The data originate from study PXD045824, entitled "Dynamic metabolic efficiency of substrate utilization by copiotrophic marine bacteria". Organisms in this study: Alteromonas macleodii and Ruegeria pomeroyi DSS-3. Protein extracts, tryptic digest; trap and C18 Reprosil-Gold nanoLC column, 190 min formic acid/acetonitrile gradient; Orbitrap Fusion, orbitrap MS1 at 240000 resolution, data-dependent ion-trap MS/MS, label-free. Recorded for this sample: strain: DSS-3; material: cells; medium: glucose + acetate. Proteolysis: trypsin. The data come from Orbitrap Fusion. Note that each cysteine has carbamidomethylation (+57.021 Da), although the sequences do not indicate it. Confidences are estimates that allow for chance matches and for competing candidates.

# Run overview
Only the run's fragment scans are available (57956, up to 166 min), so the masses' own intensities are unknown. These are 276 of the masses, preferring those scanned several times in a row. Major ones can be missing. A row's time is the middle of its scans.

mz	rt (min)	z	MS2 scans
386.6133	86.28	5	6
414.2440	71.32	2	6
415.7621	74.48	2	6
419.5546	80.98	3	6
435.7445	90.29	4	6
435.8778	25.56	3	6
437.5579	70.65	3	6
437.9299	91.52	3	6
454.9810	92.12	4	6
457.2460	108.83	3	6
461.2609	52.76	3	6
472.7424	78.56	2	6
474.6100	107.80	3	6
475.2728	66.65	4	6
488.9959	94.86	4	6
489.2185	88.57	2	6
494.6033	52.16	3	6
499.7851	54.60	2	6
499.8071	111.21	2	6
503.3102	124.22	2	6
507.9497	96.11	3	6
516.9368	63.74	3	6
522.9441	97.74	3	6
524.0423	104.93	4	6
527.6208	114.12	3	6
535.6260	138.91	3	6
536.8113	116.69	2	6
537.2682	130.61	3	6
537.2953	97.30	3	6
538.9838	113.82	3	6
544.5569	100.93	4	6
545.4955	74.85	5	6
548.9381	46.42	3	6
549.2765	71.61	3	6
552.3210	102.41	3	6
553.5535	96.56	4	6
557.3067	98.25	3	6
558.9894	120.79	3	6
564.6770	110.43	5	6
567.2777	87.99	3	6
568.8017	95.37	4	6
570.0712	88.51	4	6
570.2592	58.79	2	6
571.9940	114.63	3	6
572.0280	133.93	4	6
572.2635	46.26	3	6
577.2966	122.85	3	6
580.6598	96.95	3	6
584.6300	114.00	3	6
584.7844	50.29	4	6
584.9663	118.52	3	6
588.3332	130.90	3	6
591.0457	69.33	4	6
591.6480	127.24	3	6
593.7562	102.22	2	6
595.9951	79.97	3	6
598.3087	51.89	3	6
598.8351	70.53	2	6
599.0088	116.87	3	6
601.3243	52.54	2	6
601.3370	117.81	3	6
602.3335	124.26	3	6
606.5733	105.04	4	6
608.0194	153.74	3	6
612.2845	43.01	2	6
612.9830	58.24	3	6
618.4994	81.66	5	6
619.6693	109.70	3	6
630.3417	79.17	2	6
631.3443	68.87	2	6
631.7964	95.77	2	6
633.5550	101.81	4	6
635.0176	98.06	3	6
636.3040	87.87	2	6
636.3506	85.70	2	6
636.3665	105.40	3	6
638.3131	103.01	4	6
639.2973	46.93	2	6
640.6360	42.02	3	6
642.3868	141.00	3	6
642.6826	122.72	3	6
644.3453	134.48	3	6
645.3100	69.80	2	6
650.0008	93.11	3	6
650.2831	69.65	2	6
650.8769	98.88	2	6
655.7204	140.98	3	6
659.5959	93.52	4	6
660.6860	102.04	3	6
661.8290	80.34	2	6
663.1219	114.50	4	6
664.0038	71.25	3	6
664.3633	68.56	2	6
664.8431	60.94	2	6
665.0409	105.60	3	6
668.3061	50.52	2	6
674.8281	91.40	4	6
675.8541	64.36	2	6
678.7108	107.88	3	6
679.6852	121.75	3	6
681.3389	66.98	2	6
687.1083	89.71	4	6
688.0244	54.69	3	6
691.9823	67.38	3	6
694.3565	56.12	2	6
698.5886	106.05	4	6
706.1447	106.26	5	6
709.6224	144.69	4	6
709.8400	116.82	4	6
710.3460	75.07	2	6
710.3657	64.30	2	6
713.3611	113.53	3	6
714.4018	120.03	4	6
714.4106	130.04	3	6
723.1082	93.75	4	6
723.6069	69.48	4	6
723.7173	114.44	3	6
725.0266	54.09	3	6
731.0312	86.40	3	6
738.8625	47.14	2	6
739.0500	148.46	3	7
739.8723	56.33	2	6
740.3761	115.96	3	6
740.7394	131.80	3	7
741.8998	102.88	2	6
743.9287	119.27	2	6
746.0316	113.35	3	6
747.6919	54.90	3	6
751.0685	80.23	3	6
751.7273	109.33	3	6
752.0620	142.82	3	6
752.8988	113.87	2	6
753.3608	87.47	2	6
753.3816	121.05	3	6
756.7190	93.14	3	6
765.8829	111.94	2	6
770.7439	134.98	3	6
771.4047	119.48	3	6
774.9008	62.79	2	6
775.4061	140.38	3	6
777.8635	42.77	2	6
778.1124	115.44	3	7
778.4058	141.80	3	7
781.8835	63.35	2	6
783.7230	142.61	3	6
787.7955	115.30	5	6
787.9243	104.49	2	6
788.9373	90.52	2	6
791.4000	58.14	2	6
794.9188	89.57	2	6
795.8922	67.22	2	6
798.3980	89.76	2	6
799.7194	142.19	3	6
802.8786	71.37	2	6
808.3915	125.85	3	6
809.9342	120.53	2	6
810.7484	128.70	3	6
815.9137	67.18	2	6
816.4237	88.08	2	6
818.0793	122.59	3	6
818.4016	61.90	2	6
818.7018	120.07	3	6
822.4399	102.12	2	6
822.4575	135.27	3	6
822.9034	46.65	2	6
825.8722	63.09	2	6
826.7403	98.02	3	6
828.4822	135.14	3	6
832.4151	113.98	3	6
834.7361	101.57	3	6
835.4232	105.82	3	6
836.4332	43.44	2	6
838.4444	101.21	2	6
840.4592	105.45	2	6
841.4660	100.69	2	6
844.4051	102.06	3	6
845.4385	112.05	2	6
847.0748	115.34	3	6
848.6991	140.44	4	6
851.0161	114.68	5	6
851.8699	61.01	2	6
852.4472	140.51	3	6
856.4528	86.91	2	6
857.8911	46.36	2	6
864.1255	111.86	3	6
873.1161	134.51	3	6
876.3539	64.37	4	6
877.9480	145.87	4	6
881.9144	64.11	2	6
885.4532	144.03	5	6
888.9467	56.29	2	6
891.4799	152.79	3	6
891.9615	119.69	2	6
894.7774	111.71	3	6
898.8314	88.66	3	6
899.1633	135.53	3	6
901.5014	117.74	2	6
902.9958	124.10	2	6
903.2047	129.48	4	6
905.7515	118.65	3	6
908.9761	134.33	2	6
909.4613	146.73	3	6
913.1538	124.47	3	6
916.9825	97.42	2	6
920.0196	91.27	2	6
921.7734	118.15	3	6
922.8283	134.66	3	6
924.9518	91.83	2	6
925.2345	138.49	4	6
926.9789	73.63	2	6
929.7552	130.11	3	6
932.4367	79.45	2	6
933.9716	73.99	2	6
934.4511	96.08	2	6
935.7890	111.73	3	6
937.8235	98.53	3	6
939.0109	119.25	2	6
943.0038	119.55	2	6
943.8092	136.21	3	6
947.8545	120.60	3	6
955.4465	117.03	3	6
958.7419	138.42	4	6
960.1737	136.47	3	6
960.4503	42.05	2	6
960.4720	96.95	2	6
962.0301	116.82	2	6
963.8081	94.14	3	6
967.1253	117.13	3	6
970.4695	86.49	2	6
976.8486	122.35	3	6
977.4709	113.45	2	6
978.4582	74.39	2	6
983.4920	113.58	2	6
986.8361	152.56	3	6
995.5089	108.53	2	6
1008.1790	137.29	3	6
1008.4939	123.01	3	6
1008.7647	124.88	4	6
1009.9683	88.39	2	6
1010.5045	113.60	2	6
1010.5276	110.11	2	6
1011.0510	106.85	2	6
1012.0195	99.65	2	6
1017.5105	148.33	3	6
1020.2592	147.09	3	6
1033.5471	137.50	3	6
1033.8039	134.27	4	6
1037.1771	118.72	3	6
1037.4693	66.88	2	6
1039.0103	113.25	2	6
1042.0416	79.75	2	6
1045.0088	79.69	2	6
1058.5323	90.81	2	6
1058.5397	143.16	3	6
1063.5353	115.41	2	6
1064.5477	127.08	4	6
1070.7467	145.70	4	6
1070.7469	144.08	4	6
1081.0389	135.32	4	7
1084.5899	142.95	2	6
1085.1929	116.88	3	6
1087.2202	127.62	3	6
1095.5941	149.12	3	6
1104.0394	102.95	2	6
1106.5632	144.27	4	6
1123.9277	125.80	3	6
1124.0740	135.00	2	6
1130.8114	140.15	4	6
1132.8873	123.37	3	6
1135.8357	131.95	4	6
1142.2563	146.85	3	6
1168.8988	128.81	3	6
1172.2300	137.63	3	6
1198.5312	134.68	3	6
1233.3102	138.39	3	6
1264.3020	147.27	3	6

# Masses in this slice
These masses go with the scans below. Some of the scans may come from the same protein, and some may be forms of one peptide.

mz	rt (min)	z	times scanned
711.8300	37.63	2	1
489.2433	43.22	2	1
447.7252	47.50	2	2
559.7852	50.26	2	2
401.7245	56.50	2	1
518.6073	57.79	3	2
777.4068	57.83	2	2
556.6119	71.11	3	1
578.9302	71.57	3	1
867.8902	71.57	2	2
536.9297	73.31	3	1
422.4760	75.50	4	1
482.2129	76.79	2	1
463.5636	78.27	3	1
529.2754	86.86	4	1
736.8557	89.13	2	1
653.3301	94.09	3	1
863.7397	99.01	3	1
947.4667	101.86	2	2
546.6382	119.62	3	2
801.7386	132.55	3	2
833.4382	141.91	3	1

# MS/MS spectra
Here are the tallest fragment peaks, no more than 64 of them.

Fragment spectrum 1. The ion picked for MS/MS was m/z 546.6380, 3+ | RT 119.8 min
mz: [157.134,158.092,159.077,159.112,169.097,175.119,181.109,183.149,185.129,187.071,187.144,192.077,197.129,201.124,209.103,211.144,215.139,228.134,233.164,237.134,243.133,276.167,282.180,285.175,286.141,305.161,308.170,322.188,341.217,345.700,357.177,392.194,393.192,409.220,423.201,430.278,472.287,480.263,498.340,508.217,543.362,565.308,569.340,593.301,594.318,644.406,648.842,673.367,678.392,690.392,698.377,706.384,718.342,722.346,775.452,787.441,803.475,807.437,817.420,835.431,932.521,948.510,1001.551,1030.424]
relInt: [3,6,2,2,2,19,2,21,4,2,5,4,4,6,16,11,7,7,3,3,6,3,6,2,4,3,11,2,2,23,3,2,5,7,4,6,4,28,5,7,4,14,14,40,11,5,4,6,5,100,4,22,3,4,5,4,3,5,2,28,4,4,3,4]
Peptide: AHVDGILEIPLASFR, probability 0.99
From: Malate synthase G (glcB, Q5LPK9)
Ions assigned:
y1: 175.119
y2: 322.188
y3: 409.220
y4: 480.263
y6: 690.392
y6 2+: 345.700
y7: 803.475
y8: 932.521
b2: 209.103
b3: 308.170
b4: 423.201
b6: 593.301
b7: 706.384
b8: 835.431
b9: 948.510
y1-NH3: 158.092
y2-NH3: 305.161
y3-NH3: 392.194
y6-NH3: 673.367
b8-H2O: 817.420
a2: 181.109
a6: 565.308
a7: 678.392
a8: 807.437
int. LA-CO: 157.134
int. AS: 159.077
int. IP-CO: 183.149
int. LA: 185.129
int. IP: 211.144
int. LE-CO: 215.139
int. HV: 237.134
int. LE: 243.133
int. PLA: 282.180
int. DGI: 286.141
Further peaks fit a co-eluting peptide: LNLPMAPEMTLAIAR, 3+, precursor 547.63. Ions: b2 228.134, b3 341.217, y4 430.278, y5 543.362, y6 644.406, y7 775.452

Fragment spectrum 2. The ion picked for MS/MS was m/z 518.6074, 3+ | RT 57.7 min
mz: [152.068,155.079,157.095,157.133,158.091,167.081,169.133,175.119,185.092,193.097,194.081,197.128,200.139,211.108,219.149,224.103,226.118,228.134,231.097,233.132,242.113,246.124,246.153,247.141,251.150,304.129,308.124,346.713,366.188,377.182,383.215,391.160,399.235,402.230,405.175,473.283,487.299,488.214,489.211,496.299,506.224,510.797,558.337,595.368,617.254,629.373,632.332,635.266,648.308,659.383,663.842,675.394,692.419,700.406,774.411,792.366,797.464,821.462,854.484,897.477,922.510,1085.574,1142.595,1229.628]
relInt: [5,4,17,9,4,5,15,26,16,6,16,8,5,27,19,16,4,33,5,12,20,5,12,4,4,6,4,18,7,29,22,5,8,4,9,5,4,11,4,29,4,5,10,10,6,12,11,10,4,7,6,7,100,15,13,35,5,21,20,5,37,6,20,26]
Peptide: VQPSGYTEPVLHAR, probability 0.99
From: Malate synthase G (glcB, Q5LPK9)
Ions assigned:
y1: 175.119
y2: 246.153
y3: 383.215
y4: 496.299
y5: 595.368
y6: 692.419
y6 2+: 346.713
y7: 821.462
y8: 922.510
y9: 1085.574
y10: 1142.595
y11: 1229.628
y12 2+: 663.842
b2: 228.134
y1-NH3: 158.091
y3-NH3: 366.188
y6-NH3: 675.394
y7-H2O 2+: 402.230
b2-NH3: 211.108
a2: 200.139
int. PS-H2O: 167.081
int. PV-CO: 169.133
int. PS: 185.092
int. PV: 197.128
int. PSG-H2O: 224.103
int. QP: 226.118
int. TE: 231.097
int. PSG: 242.113
int. LH: 251.150
int. SGY: 308.124
int. PSGY: 405.175
int. PSGYT: 506.224
int. PSGYTE: 635.266

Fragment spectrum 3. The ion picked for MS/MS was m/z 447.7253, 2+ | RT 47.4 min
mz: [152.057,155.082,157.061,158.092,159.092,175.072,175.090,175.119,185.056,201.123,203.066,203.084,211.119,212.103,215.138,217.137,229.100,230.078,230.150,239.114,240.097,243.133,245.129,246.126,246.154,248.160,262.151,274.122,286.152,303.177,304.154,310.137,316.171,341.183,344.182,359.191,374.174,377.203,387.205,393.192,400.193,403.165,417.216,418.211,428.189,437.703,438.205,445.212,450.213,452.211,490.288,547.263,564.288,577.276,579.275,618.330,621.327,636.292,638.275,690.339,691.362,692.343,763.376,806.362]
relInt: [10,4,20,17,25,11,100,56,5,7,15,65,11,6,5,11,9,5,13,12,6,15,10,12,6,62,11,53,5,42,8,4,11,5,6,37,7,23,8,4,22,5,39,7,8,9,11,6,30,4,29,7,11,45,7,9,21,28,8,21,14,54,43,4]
Peptide: MAAMIETK, probability 0.99
From: Malate synthase G (glcB, Q5LPK9)
Ions assigned:
y2: 248.160
y3: 377.203
y4: 490.288
y5: 621.327
b2: 203.084
b3: 274.122
y2-H2O: 230.150
y3-H2O: 359.191
a2: 175.090
a3: 246.126
int. AMI: 316.171
int. IET: 344.182
int. MIE: 374.174
int. AAMI: 387.205
int. AMIE: 445.212

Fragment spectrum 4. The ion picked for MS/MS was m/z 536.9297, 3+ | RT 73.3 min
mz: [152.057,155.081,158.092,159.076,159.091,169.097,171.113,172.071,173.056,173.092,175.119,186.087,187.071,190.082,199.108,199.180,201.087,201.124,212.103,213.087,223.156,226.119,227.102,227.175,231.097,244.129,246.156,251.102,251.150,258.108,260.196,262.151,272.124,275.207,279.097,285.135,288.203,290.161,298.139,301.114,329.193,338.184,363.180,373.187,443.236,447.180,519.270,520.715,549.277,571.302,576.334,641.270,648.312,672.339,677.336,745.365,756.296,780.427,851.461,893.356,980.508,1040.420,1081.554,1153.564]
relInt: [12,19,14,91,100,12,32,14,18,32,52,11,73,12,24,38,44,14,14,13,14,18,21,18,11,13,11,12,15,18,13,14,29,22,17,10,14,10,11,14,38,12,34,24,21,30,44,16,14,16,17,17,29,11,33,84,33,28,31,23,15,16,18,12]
Peptide: HISPNAGWPEAAMAR at M+1, probability 0.99
From: Cobalamin biosynthesis protein CobD (cobD, Q5LNI0)
Ions assigned:
y1: 175.119
y2: 246.156
y5: 519.270
y6: 648.312
y7: 745.365
y7 2+: 373.187
b2: 251.150
b3: 338.184
b5: 549.277
b7: 677.336
y1-NH3: 158.092
a2: 223.156
int. EAA: 272.124
int. PEA: 298.139
immonium W: 159.091

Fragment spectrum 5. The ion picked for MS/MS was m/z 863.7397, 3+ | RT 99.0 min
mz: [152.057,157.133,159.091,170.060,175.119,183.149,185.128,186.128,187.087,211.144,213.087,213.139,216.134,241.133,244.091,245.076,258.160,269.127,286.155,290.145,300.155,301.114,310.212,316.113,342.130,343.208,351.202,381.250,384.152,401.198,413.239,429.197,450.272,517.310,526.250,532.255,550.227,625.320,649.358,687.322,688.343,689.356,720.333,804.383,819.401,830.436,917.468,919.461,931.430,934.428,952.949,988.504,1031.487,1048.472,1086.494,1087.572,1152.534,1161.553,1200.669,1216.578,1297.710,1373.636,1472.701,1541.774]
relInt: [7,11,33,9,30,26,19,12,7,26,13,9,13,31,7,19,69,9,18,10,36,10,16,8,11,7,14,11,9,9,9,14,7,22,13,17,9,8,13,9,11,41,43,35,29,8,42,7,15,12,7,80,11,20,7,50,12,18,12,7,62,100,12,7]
Peptide: WVDQGVGCSKVPDINDVGLMEDR, probability 0.99
From: Malate synthase G (glcB, Q5LPK9)
Ions assigned:
y1: 175.119
y2: 290.145
y4: 550.227
y6: 720.333
y7: 819.401
y8: 934.428
y9: 1048.472
y10: 1161.553
y12: 1373.636
y12 2+: 687.322
y13: 1472.701
y17 2+: 952.949
y21 2+: 1152.534
b2: 286.155
b11: 1216.578
y7-H2O 2+: 401.198
a2: 258.160
int. DQG: 301.114
immonium W: 159.091

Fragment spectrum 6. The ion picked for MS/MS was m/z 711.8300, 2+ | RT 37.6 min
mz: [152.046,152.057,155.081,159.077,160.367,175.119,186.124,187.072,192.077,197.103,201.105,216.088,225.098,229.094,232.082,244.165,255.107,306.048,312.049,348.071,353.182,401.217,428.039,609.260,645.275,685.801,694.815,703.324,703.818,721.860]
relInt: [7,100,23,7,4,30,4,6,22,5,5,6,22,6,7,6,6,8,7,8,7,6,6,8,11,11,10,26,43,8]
Peptide: DAIYGDVGEEAQR, probability 0.30
From: DUF697 domain-containing protein (AVL55_00490, A0A126PV29, Alteromonas macleodii), if the peptide is right
Ions assigned:
y1: 175.119
b2: 187.072
a2: 159.077
precursor-NH3 2+: 703.324

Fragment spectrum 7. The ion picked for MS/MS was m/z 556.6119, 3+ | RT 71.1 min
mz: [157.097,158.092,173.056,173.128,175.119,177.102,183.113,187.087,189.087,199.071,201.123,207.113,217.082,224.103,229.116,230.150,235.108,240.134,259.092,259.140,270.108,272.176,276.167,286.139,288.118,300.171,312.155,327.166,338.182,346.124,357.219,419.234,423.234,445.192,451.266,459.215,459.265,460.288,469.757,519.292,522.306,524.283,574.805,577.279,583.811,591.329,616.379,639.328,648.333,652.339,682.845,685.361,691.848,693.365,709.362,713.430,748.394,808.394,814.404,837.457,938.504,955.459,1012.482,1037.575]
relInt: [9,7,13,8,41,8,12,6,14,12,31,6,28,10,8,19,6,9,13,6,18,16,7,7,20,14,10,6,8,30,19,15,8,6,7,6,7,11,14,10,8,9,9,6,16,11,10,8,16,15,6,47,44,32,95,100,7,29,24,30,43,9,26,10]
Peptide: GDLSEEVTKGGATFTR, probability 0.99
From: Malate synthase G (glcB, Q5LPK9)
Ions assigned:
y1: 175.119
y2: 276.167
y3: 423.234
y4: 524.283
y6: 652.339
y7: 709.362
y8: 837.457
y8 2+: 419.234
y9: 938.504
y9 2+: 469.757
y10: 1037.575
y10 2+: 519.292
y11 2+: 583.811
y12 2+: 648.333
y13 2+: 691.848
y14 2+: 748.394
b2: 173.056
b3: 286.139
y1-NH3: 158.092
y2-NH3: 259.140
y11-H2O 2+: 574.805
y12-H2O 2+: 639.328
y13-H2O 2+: 682.845
int. SEE: 346.124
int. DLSE: 445.192
Further peaks fit a co-eluting peptide: VGFDGNAIYR, 2+, precursor 556.28. Ions: b2 157.097, y2 338.182, y3 451.266, y4 522.306, y6 693.365, y7 808.394, y8 955.459, y9 1012.482

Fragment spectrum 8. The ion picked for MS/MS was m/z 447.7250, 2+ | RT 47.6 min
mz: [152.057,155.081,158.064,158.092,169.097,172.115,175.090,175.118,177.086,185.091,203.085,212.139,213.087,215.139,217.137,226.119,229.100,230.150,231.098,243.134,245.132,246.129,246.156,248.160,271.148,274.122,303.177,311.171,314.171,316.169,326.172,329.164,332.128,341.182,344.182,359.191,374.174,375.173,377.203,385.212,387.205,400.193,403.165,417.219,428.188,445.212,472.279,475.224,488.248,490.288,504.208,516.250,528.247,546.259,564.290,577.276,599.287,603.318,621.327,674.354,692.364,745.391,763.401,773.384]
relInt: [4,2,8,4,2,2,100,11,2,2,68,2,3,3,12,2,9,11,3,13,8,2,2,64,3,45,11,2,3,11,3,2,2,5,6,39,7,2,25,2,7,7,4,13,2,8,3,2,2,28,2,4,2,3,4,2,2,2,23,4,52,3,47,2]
Same precursor as scan 3 and at about the same time. Recurring here: scan 3's b2, b3, y2, y3, y4 and y5.
Peptide: MAAMIETK, probability 0.99
From: Malate synthase G (glcB, Q5LPK9)
Ions assigned:
y2: 248.160
y3: 377.203
y4: 490.288
y5: 621.327
y5 2+: 311.171
y6: 692.364
y7: 763.401
b2: 203.085
b3: 274.122
y2-H2O: 230.150
y3-H2O: 359.191
y4-H2O: 472.279
y5-H2O: 603.318
y6-H2O: 674.354
y7-H2O: 745.391
a2: 175.090
a3: 246.129
int. ET-H2O: 213.087
int. IE-CO: 215.139
int. MI-CO: 217.137
int. ET: 231.098
int. IE: 243.134
int. MI: 245.132
int. AMI: 316.169
int. IET-H2O: 326.172
int. IET: 344.182
int. MIE: 374.174
int. AAMI: 387.205
int. AMIE: 445.212
int. MIET: 475.224

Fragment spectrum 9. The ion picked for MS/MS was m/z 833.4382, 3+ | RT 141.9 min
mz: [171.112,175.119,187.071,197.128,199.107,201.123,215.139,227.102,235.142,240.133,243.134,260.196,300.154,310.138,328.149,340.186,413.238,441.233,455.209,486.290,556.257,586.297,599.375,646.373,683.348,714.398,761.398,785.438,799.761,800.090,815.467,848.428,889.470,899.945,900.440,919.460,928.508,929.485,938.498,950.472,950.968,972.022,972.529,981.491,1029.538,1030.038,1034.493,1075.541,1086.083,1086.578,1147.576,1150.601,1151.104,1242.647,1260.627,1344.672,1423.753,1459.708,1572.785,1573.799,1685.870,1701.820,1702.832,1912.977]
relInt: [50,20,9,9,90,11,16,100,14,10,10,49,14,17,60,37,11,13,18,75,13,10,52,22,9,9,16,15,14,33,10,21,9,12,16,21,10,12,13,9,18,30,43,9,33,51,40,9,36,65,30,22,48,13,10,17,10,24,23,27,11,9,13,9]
Peptide: TPELDSYLRPLEEGLADLPELK, probability 0.99
From: tRNA pseudouridine synthase B (truB, Q5LLT4)
Ions assigned:
y2: 260.196
y4: 486.290
y5: 599.375
y6: 714.398
y7: 785.438
y13: 1423.753
y16 2+: 928.508
y17 2+: 972.022
y18 2+: 1029.538
y19 2+: 1086.083
y20 2+: 1150.601
b2: 199.107
b3: 328.149
b4: 441.233
b5: 556.257
b9: 1075.541
b17 2+: 950.472
b3-H2O: 310.138
b15-H2O 2+: 848.428
a2: 171.112
a3: 300.154
a4: 413.238
int. EG: 187.071
int. EL-CO: 215.139
int. PE: 227.102
int. EL: 243.134
int. PEL: 340.186
int. PELD: 455.209
b17 2+ iso1: 950.968
y17 2+ iso1: 972.529
y18 2+ iso1: 1030.038
y19 2+ iso1: 1086.578
y20 2+ iso1: 1151.104

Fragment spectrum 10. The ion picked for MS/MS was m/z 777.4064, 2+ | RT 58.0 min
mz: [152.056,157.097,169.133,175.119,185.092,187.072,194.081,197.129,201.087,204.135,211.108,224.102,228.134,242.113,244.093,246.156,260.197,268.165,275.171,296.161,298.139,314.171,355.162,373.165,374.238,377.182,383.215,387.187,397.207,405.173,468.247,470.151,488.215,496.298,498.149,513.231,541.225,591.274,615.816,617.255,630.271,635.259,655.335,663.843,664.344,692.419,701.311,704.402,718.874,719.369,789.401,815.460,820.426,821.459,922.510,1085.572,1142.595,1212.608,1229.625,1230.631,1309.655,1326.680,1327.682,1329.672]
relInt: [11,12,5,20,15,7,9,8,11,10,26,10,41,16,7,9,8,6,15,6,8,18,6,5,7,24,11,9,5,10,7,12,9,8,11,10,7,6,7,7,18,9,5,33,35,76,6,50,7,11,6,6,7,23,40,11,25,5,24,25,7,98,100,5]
The same neutral mass as scan 2, at another charge and at about the same time. Recurring here: that scan's y4, y6, y7, y8, y9, y10, y11 and y12 2+.
Peptide: VQPSGYTEPVLHAR, probability 0.99
From: Malate synthase G (glcB, Q5LPK9)
Ions assigned:
y1: 175.119
y2: 246.156
y3: 383.215
y4: 496.298
y6: 692.419
y7: 821.459
y8: 922.510
y9: 1085.572
y10: 1142.595
y11: 1229.625
y12: 1326.680
y12 2+: 663.843
b2: 228.134
y11-NH3: 1212.608
y12-NH3: 1309.655
y12-NH3 2+: 655.335
y13-H2O 2+: 718.874
b2-NH3: 211.108
int. PS-CO: 157.097
int. PV-CO: 169.133
int. PS: 185.092
int. PV: 197.129
int. PSG-H2O: 224.102
int. PSG: 242.113
y12 2+ iso1: 664.344
y13-H2O 2+ iso1: 719.369
y11 iso1: 1230.631
y12 iso1: 1327.682

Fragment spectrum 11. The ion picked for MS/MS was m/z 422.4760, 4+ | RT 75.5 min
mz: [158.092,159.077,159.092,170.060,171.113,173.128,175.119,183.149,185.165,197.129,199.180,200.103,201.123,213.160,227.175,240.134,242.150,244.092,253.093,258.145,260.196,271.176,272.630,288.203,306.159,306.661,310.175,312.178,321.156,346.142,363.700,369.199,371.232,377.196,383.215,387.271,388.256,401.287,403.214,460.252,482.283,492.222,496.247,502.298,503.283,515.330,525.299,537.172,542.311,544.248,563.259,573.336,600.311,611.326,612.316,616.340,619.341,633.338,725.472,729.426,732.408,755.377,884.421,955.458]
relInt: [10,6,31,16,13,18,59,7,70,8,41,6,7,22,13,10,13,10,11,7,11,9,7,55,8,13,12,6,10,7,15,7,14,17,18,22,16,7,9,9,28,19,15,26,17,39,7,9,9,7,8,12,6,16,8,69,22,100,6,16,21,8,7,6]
Peptide: AALQAQIDAWHVAHR, probability 0.99
From: Malate synthase G (glcB, Q5LPK9)
Ions assigned:
y1: 175.119
y2: 312.178
y3: 383.215
y4: 482.283
y5: 619.341
y5 2+: 310.175
y6 2+: 403.214
y8 2+: 496.247
y1-NH3: 158.092
immonium W: 159.092
Further peaks fit a co-eluting peptide: LVMDVIR, 2+, precursor 423.25. Ions: b2 213.160, y2 288.203, y3 387.271, y4 502.298, y5 633.338, y6 732.408

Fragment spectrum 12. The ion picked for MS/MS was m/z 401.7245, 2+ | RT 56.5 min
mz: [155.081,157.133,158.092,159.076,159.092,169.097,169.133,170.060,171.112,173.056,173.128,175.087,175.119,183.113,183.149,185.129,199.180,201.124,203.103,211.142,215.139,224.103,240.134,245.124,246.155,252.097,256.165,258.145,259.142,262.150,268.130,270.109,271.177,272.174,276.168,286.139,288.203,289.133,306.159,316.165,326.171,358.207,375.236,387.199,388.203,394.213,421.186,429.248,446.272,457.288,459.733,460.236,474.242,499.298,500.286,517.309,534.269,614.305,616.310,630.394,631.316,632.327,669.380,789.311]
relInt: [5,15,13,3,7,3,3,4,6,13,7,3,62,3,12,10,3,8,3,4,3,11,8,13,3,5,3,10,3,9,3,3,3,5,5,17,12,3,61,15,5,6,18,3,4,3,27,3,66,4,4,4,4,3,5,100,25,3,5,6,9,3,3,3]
Peptide: DGLAALSR, probability 0.99
From: Lipoprotein, putative (SPO1102, Q5LUF2)
Ions assigned:
y1: 175.119
y2: 262.150
y3: 375.236
y4: 446.272
y5: 517.309
y6: 630.394
b2: 173.056
b3: 286.139
y1-NH3: 158.092
y2-NH3: 245.124
y3-NH3: 358.207
y4-NH3: 429.248
y5-H2O: 499.298
y5-NH3: 500.286
b3-H2O: 268.130
a3: 258.145
int. LA-CO: 157.133
int. GL: 171.112
int. LS-CO: 173.128
int. LS-H2O: 183.113
int. LA: 185.129
int. LS: 201.124
int. LAA: 256.165

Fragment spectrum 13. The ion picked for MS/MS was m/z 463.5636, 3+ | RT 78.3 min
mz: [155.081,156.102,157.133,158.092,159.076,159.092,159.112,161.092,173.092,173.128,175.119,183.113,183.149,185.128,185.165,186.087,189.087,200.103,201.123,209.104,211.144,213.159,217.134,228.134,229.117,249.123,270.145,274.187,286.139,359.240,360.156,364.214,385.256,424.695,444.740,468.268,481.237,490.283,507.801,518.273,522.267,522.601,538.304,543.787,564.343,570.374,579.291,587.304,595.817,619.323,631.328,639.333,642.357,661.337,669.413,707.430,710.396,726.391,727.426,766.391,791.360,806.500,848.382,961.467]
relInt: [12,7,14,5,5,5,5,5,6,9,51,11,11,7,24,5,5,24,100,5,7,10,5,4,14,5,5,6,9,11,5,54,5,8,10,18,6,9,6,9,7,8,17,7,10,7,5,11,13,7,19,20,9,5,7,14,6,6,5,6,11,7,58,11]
Peptide: DLGAALGCYGHVR, probability 0.99
From: tRNA pseudouridine synthase B (truB, Q5LLT4)
Ions assigned:
y1: 175.119
y2: 274.187
y4: 468.268
y5: 631.328
y6: 791.360
y7: 848.382
y7 2+: 424.695
y8: 961.467
y8 2+: 481.237
b2: 229.117
b3: 286.139
y1-NH3: 158.092
a2: 201.123
int. GAA: 200.103
Further peaks fit a co-eluting peptide: STVIDPIIAHVHGKPIR, 4+, precursor 464.02. Ions: b2 189.087, y3 385.256, y5 570.374, y6 707.430, y7 806.500

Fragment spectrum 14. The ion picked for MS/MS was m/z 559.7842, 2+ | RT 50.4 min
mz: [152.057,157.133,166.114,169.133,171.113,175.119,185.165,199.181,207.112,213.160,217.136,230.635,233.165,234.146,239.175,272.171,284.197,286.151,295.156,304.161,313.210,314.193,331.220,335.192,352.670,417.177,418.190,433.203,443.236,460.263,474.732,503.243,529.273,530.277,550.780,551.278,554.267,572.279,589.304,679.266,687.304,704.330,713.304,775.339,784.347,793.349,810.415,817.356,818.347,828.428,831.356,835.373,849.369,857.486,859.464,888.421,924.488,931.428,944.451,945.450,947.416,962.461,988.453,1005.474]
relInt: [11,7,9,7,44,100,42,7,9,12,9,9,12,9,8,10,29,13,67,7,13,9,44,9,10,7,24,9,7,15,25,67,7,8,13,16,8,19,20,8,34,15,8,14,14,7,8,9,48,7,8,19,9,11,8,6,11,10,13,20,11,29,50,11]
Peptide: IGIMDEERR, probability 0.99
From: Malate synthase G (glcB, Q5LPK9)
Ions assigned:
y1: 175.119
y2: 331.220
y3: 460.263
y4: 589.304
y4 2+: 295.156
y5: 704.330
y5 2+: 352.670
y6: 835.373
y6 2+: 418.190
y7 2+: 474.732
y8: 1005.474
y8 2+: 503.243
b2: 171.113
b3: 284.197
b8: 944.451
y2-H2O: 313.210
y2-NH3: 314.193
y3-NH3: 443.236
y4-NH3: 572.279
y4-H2O 2+: 286.151
y5-NH3: 687.304
y6-H2O: 817.356
y6-NH3: 818.347
y7-NH3: 931.428
y8-NH3: 988.453
precursor-H2O 2+: 550.780
int. GIMD: 417.177
precursor-H2O 2+ iso1: 551.278

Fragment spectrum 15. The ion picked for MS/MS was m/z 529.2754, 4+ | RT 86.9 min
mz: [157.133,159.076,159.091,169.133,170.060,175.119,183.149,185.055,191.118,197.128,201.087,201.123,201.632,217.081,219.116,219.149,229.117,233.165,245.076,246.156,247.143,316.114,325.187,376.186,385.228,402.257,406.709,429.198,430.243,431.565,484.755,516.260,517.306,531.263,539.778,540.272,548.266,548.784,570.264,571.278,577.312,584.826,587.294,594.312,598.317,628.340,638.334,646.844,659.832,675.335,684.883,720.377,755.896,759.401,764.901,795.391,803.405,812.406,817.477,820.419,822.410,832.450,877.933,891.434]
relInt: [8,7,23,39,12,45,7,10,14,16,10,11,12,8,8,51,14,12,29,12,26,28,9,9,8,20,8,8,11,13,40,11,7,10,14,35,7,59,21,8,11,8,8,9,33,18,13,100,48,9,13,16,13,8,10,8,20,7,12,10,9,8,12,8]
Peptide: VFLDEAFPVQGVSHADARR, probability 0.99
From: Malate synthase G (glcB, Q5LPK9)
Ions assigned:
y1: 175.119
y3: 402.257
y3 2+: 201.632
y7: 812.406
y7 2+: 406.709
y9 2+: 484.755
y10 2+: 548.784
y11 2+: 598.317
y12 2+: 646.844
y12 3+: 431.565
y13 2+: 720.377
y14 2+: 755.896
y15 2+: 820.419
y16 2+: 877.933
b2: 247.143
b6: 675.335
b7: 822.410
y3-NH3: 385.228
y7-NH3: 795.391
y10-H2O 2+: 539.778
y10-NH3 2+: 540.272
y12-NH3 2+: 638.334
a2: 219.149
int. PV-CO: 169.133
int. PV: 197.128
int. EA: 201.087
int. LD-CO: 201.123
int. DE-CO: 217.081
int. LD: 229.117
int. DE: 245.076
int. DEA: 316.114
int. PVQ: 325.187
int. FLD: 376.186
int. LDEA: 429.198
Further peaks fit a co-eluting peptide: WGTKNPIMLRDPEFGPTR, 4+, precursor 529.53. Ions: y4 430.243, y5 577.312, b5 587.294, y7 803.405

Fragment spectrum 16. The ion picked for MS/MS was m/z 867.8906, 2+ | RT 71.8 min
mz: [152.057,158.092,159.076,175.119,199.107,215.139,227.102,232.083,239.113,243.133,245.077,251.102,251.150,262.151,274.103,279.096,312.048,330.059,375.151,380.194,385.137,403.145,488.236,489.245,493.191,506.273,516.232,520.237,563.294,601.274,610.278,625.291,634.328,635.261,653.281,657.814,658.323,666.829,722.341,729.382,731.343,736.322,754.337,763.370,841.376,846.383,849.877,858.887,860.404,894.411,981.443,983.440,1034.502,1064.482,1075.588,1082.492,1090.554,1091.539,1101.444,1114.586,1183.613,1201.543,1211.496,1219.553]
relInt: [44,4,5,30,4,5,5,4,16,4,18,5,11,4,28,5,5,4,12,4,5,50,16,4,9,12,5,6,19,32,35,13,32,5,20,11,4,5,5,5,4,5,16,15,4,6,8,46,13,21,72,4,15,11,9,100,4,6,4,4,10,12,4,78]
Peptide: TGDEIHTSMEAGPFSR, probability 0.99
From: Malate synthase G (glcB, Q5LPK9)
Ions assigned:
y1: 175.119
y2: 262.151
y4: 506.273
y5: 563.294
y6: 634.328
y7: 763.370
y8: 894.411
y9: 981.443
y10: 1082.492
y11: 1219.553
y11 2+: 610.278
y12 2+: 666.829
y13 2+: 731.343
b2: 159.076
b3: 274.103
b4: 403.145
b5: 516.232
b6: 653.281
b7: 754.337
b8: 841.376
b10: 1101.444
y1-NH3: 158.092
y4-NH3: 489.245
y10-H2O: 1064.482
y11-H2O: 1201.543
y11-H2O 2+: 601.274
y12-H2O 2+: 657.814
y13-H2O 2+: 722.341
b4-H2O: 385.137
b7-H2O: 736.322
b12-H2O: 1211.496
a4: 375.151
a5: 488.236
a6: 625.291
precursor-H2O 2+: 858.887
int. EI-CO: 215.139
int. HT: 239.113
int. EI: 243.133
int. DE: 245.077
int. IH: 251.150
int. EIH: 380.194

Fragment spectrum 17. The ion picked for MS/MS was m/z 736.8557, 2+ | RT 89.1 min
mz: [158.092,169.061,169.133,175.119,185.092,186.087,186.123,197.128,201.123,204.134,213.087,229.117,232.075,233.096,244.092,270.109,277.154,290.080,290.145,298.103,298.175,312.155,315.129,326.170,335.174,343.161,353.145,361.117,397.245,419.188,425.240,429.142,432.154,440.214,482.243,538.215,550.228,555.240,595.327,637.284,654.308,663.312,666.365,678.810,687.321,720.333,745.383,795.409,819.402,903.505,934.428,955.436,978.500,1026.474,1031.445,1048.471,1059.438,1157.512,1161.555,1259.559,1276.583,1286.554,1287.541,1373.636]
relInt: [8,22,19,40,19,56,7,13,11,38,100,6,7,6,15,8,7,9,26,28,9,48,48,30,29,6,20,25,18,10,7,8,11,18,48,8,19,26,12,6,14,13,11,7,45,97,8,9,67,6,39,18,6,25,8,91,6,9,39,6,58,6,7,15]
Relative to scan 5, the neutral mass is about 1116.50 Da lighter. Recurring here: scan 5's y4, y6, y7, y8, y9, y10, y12 and y12 2+.
Peptide: VPDINDVGLMEDR, probability 0.99
From: Malate synthase G (glcB, Q5LPK9)
Ions assigned:
y1: 175.119
y2: 290.145
y3: 419.188
y4: 550.228
y5: 663.312
y6: 720.333
y7: 819.402
y8: 934.428
y9: 1048.471
y10: 1161.555
y11: 1276.583
y12: 1373.636
y12 2+: 687.321
b2: 197.128
b3: 312.155
b4: 425.240
b6: 654.308
y1-NH3: 158.092
y9-NH3: 1031.445
y11-NH3: 1259.559
y12-NH3 2+: 678.810
b6-NH3: 637.284
a2: 169.133
a4: 397.245
int. PD-CO: 185.092
int. DI-CO: 201.123
int. PD: 213.087
int. DI: 229.117
int. PDI: 326.170
int. DIN: 343.161
int. PDIN: 440.214
int. PDIND: 555.240
Further peaks fit a co-eluting peptide: ANEMACEAIFMGK, 2+, precursor 736.32. Ions: b2 186.087, y2 204.134, b3 315.129, y3 335.174, y4 482.243, y5 595.327, y6 666.365, y7 795.409, y8 955.436, y9 1026.474, y10 1157.512, y11 1286.554

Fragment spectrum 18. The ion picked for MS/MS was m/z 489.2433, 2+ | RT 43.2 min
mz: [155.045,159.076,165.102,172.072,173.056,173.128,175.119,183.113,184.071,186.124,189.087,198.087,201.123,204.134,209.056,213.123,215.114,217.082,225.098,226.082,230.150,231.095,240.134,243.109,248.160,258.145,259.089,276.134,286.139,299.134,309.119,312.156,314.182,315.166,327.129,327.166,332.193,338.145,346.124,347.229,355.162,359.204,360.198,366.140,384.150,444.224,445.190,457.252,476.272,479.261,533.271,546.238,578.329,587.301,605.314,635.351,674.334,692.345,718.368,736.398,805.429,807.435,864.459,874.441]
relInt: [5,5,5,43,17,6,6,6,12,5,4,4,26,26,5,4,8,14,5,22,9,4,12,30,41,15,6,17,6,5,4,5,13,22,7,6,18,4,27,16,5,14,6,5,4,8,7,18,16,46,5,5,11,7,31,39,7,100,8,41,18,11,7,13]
Relative to scan 7, the neutral mass is about 690.34 Da lighter. Recurring here: that scan's b2 and b3. Moved by the same mass: scan 7's y9 to 248.160 (y2 here), y10 to 347.229 (y3 here).
Peptide: GDLSEEVTK, probability 0.99
From: Malate synthase G (glcB, Q5LPK9)
Ions assigned:
y2: 248.160
y3: 347.229
y4: 476.272
y5: 605.314
y6: 692.345
y7: 805.429
b2: 173.056
b3: 286.139
y2-H2O: 230.150
y5-H2O: 587.301
y6-H2O: 674.334
b2-H2O: 155.045
b4-H2O: 355.162
a3: 258.145
int. SEE: 346.124
int. DLSE: 445.190
Further peaks fit a co-eluting peptide: NGATGVFQGK, 2+, precursor 489.76. Ions: b2 172.072, y2 204.134, b3 243.109, y3 332.193, y4 479.261, y5 578.329, y6 635.351, y7 736.398, y8 807.435, y9 864.459

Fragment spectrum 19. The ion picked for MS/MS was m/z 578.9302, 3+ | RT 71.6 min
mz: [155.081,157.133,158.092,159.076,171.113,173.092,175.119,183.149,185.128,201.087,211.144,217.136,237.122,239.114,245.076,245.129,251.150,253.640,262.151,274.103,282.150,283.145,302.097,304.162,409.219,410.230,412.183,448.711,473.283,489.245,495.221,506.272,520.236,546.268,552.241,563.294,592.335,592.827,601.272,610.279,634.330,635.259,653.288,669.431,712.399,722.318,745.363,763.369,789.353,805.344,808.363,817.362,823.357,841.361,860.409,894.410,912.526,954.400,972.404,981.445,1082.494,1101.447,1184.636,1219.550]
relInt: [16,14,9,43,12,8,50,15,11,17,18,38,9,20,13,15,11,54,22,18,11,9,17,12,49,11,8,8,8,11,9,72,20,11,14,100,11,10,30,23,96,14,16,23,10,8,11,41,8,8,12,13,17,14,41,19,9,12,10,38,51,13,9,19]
The same neutral mass as scan 16, in a different charge state and at about the same time. The peaks in common include scan 16's y5, y6, y7, y8, y9, y10, y11 and y11 2+.
Peptide: TGDEIHTSMEAGPFSR, probability 0.99
From: Malate synthase G (glcB, Q5LPK9)
Ions assigned:
y1: 175.119
y2: 262.151
y3: 409.219
y4: 506.272
y4 2+: 253.640
y5: 563.294
y5 2+: 282.150
y6: 634.330
y7: 763.369
y8: 894.410
y9: 981.445
y10: 1082.494
y11: 1219.550
y11 2+: 610.279
y15 2+: 817.362
b2: 159.076
b3: 274.103
b6: 653.288
b8: 841.361
b9: 972.404
b10: 1101.447
y1-NH3: 158.092
y4-NH3: 489.245
y5-NH3: 546.268
y7-H2O: 745.363
y11-H2O 2+: 601.272
y15-H2O 2+: 808.363
b8-H2O: 823.357
b8-H2O 2+: 412.183
b9-H2O: 954.400
int. GP: 155.081
int. EA-CO: 173.092
int. EA: 201.087
int. HT: 239.114
int. DE: 245.076
int. PF: 245.129
int. IH: 251.150
int. GDE: 302.097
int. DEIH: 495.221

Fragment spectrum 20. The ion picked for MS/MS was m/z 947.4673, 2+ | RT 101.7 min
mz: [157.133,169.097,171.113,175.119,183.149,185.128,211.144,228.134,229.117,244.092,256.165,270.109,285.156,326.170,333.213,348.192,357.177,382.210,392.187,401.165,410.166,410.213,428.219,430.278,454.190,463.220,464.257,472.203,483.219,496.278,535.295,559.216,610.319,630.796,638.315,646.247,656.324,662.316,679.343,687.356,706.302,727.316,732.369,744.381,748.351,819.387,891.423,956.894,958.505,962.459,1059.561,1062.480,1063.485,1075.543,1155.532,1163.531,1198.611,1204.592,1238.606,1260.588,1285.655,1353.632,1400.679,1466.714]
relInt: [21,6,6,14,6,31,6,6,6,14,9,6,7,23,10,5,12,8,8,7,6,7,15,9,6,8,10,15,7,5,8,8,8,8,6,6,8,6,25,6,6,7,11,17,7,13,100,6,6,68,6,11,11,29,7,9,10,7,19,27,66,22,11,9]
Peptide: ALAGDLDYLAPDGSAMSVK, probability 0.99
From: Malate synthase G (glcB, Q5LPK9)
Ions assigned:
y3: 333.213
y4: 464.257
y5: 535.295
y7: 679.343
y9: 891.423
y10: 962.459
y11: 1075.543
y12: 1238.606
y13: 1353.632
y14: 1466.714
b2: 185.128
b3: 256.165
b7: 656.324
b8: 819.387
y7-NH3: 662.316
b7-H2O: 638.315
a2: 157.133
int. AP: 169.097
int. DL: 229.117
int. AGD: 244.092
int. PDG: 270.109
int. YLA: 348.192
int. LAGD: 357.177
int. GDLD: 401.165
int. DYLA: 463.220
int. PDGSAM: 559.216
Further peaks fit a co-eluting peptide: GNGPTSDLPHGAAYELPTGGTDWIEER, 3+, precursor 947.44. Ions: y1 175.119, y5 732.369, y9 1062.480, y10 1163.531, y11 1260.588

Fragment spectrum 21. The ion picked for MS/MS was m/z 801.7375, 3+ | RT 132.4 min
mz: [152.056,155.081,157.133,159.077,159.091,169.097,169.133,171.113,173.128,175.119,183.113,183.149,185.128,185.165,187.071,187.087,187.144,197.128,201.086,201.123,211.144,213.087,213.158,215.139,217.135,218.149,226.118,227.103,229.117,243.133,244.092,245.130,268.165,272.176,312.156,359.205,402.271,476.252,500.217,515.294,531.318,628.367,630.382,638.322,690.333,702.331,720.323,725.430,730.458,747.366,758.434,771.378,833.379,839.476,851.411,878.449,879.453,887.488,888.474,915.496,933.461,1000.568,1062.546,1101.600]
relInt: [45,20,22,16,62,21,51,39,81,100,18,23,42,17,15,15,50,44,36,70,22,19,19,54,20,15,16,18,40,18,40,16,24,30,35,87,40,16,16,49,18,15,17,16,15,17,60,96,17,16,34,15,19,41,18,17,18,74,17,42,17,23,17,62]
Peptide: IWSGPFEAEDGITLEQVEALAK, probability 0.85
From: tRNA pseudouridine synthase B (truB, Q5LLT4)
Ions assigned:
y2: 218.149
y4: 402.271
y5: 531.318
y6: 630.382
y7: 758.434
y8: 887.488
y9: 1000.568
y10: 1101.600
y2-NH3: 201.123
a2: 272.176
a3: 359.205
immonium W: 159.091

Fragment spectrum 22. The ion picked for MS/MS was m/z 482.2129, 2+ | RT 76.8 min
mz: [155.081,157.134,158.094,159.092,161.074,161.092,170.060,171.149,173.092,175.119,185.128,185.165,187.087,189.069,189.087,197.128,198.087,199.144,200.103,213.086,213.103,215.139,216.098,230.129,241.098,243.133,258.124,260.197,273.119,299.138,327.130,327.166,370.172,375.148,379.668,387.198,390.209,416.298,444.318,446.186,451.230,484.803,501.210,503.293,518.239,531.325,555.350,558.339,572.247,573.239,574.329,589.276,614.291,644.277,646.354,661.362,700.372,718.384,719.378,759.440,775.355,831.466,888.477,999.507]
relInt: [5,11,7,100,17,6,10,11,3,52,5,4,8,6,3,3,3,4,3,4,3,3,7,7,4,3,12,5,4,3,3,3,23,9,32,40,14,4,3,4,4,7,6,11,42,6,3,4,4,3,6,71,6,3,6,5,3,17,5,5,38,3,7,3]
Peptide: GMWAMPDR, probability 0.99
From: Malate synthase G (glcB, Q5LPK9)
Ions assigned:
y1: 175.119
y3: 387.198
y4: 518.239
y5: 589.276
y6: 775.355
b2: 189.069
b3: 375.148
b4: 446.186
y1-NH3: 158.094
y2-NH3: 273.119
y3-NH3: 370.172
y4-NH3: 501.210
y5-NH3: 572.247
y6-NH3 2+: 379.668
a2: 161.074
int. PD: 213.086
int. WA-CO: 230.129
int. WA: 258.124
immonium W: 159.092
Further peaks fit a co-eluting peptide: TSGALEELDDRIK, 3+, precursor 482.92. Ions: b2 189.087, y2 260.197, y3 416.298, y4 531.325, y5 646.354, y6 759.440, y7 888.477

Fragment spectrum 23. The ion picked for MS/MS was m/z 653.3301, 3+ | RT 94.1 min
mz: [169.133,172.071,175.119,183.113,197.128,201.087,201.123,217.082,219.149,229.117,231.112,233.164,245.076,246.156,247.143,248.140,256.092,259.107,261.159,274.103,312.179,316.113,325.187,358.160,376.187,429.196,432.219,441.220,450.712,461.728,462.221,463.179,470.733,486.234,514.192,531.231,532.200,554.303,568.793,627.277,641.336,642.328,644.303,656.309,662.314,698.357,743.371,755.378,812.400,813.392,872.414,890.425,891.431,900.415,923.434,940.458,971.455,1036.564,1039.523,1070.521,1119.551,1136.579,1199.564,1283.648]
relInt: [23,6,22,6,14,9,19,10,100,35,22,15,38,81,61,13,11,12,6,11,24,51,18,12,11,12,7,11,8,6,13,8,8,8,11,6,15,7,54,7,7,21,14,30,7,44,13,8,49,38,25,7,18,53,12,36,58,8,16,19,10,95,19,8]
Relative to scan 15, the neutral mass is about 156.10 Da lighter. Shared peaks include that scan's b2 and y1. Shifted by that mass, divided by the ion's charge: that scan's y3 to 246.156 (y2 here), y7 to 656.309 (y6 here), y10 2+ to 470.733 (y9 2+ here), y12 2+ to 568.793 (y11 2+ here), y13 2+ to 642.328 (y12 2+ here).
Peptide: VFLDEAFPVQGVSHADAR, probability 0.99
From: Malate synthase G (glcB, Q5LPK9)
Ions assigned:
y1: 175.119
y2: 246.156
y4: 432.219
y6: 656.309
y7: 755.378
y8: 812.400
y9: 940.458
y9 2+: 470.733
y10: 1039.523
y11: 1136.579
y11 2+: 568.793
y12: 1283.648
y12 2+: 642.328
b2: 247.143
y9-NH3: 923.434
y9-H2O 2+: 461.728
y9-NH3 2+: 462.221
y11-NH3: 1119.551
a2: 219.149
int. PV-CO: 169.133
int. PV: 197.128
int. EA: 201.087
int. LD-CO: 201.123
int. DE-CO: 217.082
int. LD: 229.117
int. FL-CO: 233.164
int. DE: 245.076
int. FL: 261.159
int. DEA: 316.113
int. PVQ: 325.187
int. LDE: 358.160
int. FLD: 376.187
int. LDEA: 429.196
int. DEAF: 463.179
Further peaks fit a co-eluting peptide: QFGDTLVEVASDGSIEHR, 3+, precursor 653.98. Ions: y2 312.179, y3 441.220, y4 554.303, y5 641.336, b6 662.314, y6 698.357, b8 890.425, y8 900.415, y9 971.455, y10 1070.521, y11 1199.564

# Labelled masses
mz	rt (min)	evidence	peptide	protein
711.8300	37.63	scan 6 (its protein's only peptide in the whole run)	DAIYGDVGEEAQR (only a guess)	DUF697 domain-containing protein (A0A126PV29), if the peptide is right (rests on one peptide)
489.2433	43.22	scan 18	GDLSEEVTK	glcB
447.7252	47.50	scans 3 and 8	MAAMIETK	glcB
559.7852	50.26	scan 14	IGIMDEERR	glcB
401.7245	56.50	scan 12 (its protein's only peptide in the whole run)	DGLAALSR	Lipoprotein, putative (Q5LUF2) (rests on one peptide)
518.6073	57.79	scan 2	VQPSGYTEPVLHAR	glcB
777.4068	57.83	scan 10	VQPSGYTEPVLHAR	glcB
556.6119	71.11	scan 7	GDLSEEVTKGGATFTR	glcB
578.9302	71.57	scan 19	TGDEIHTSMEAGPFSR	glcB
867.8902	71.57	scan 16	TGDEIHTSMEAGPFSR	glcB
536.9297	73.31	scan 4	HISPNAGWPEAAMAR at M+1	cobD
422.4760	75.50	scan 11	AALQAQIDAWHVAHR	glcB
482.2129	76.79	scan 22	GMWAMPDR	glcB
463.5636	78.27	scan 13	DLGAALGCYGHVR	truB
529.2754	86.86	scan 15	VFLDEAFPVQGVSHADARR	glcB
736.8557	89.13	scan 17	VPDINDVGLMEDR	glcB
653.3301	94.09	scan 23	VFLDEAFPVQGVSHADAR	glcB
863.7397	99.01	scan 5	WVDQGVGCSKVPDINDVGLMEDR	glcB
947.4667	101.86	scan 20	ALAGDLDYLAPDGSAMSVK	glcB
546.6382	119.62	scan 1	AHVDGILEIPLASFR	glcB
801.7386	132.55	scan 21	IWSGPFEAEDGITLEQVEALAK	truB
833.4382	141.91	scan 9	TPELDSYLRPLEEGLADLPELK	truB

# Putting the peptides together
- Scans 1, 2, 3, 5, 7, 8, 10, 11, 14, 15, 16, 17, 18, 19, 20, 22 and 23: 14 peptides of Malate synthase G (glcB, Q5LPK9). These scans cover residues 58-72, 171-189, 290-324, 417-425, 452-467, 502-517, 562-576, 601-623 and 692-705 of its 715 residues.
- Scans 9, 13 and 21: 3 peptides of tRNA pseudouridine synthase B (truB, Q5LLT4). These scans cover residues 186-198 and 203-246 of its 303 residues.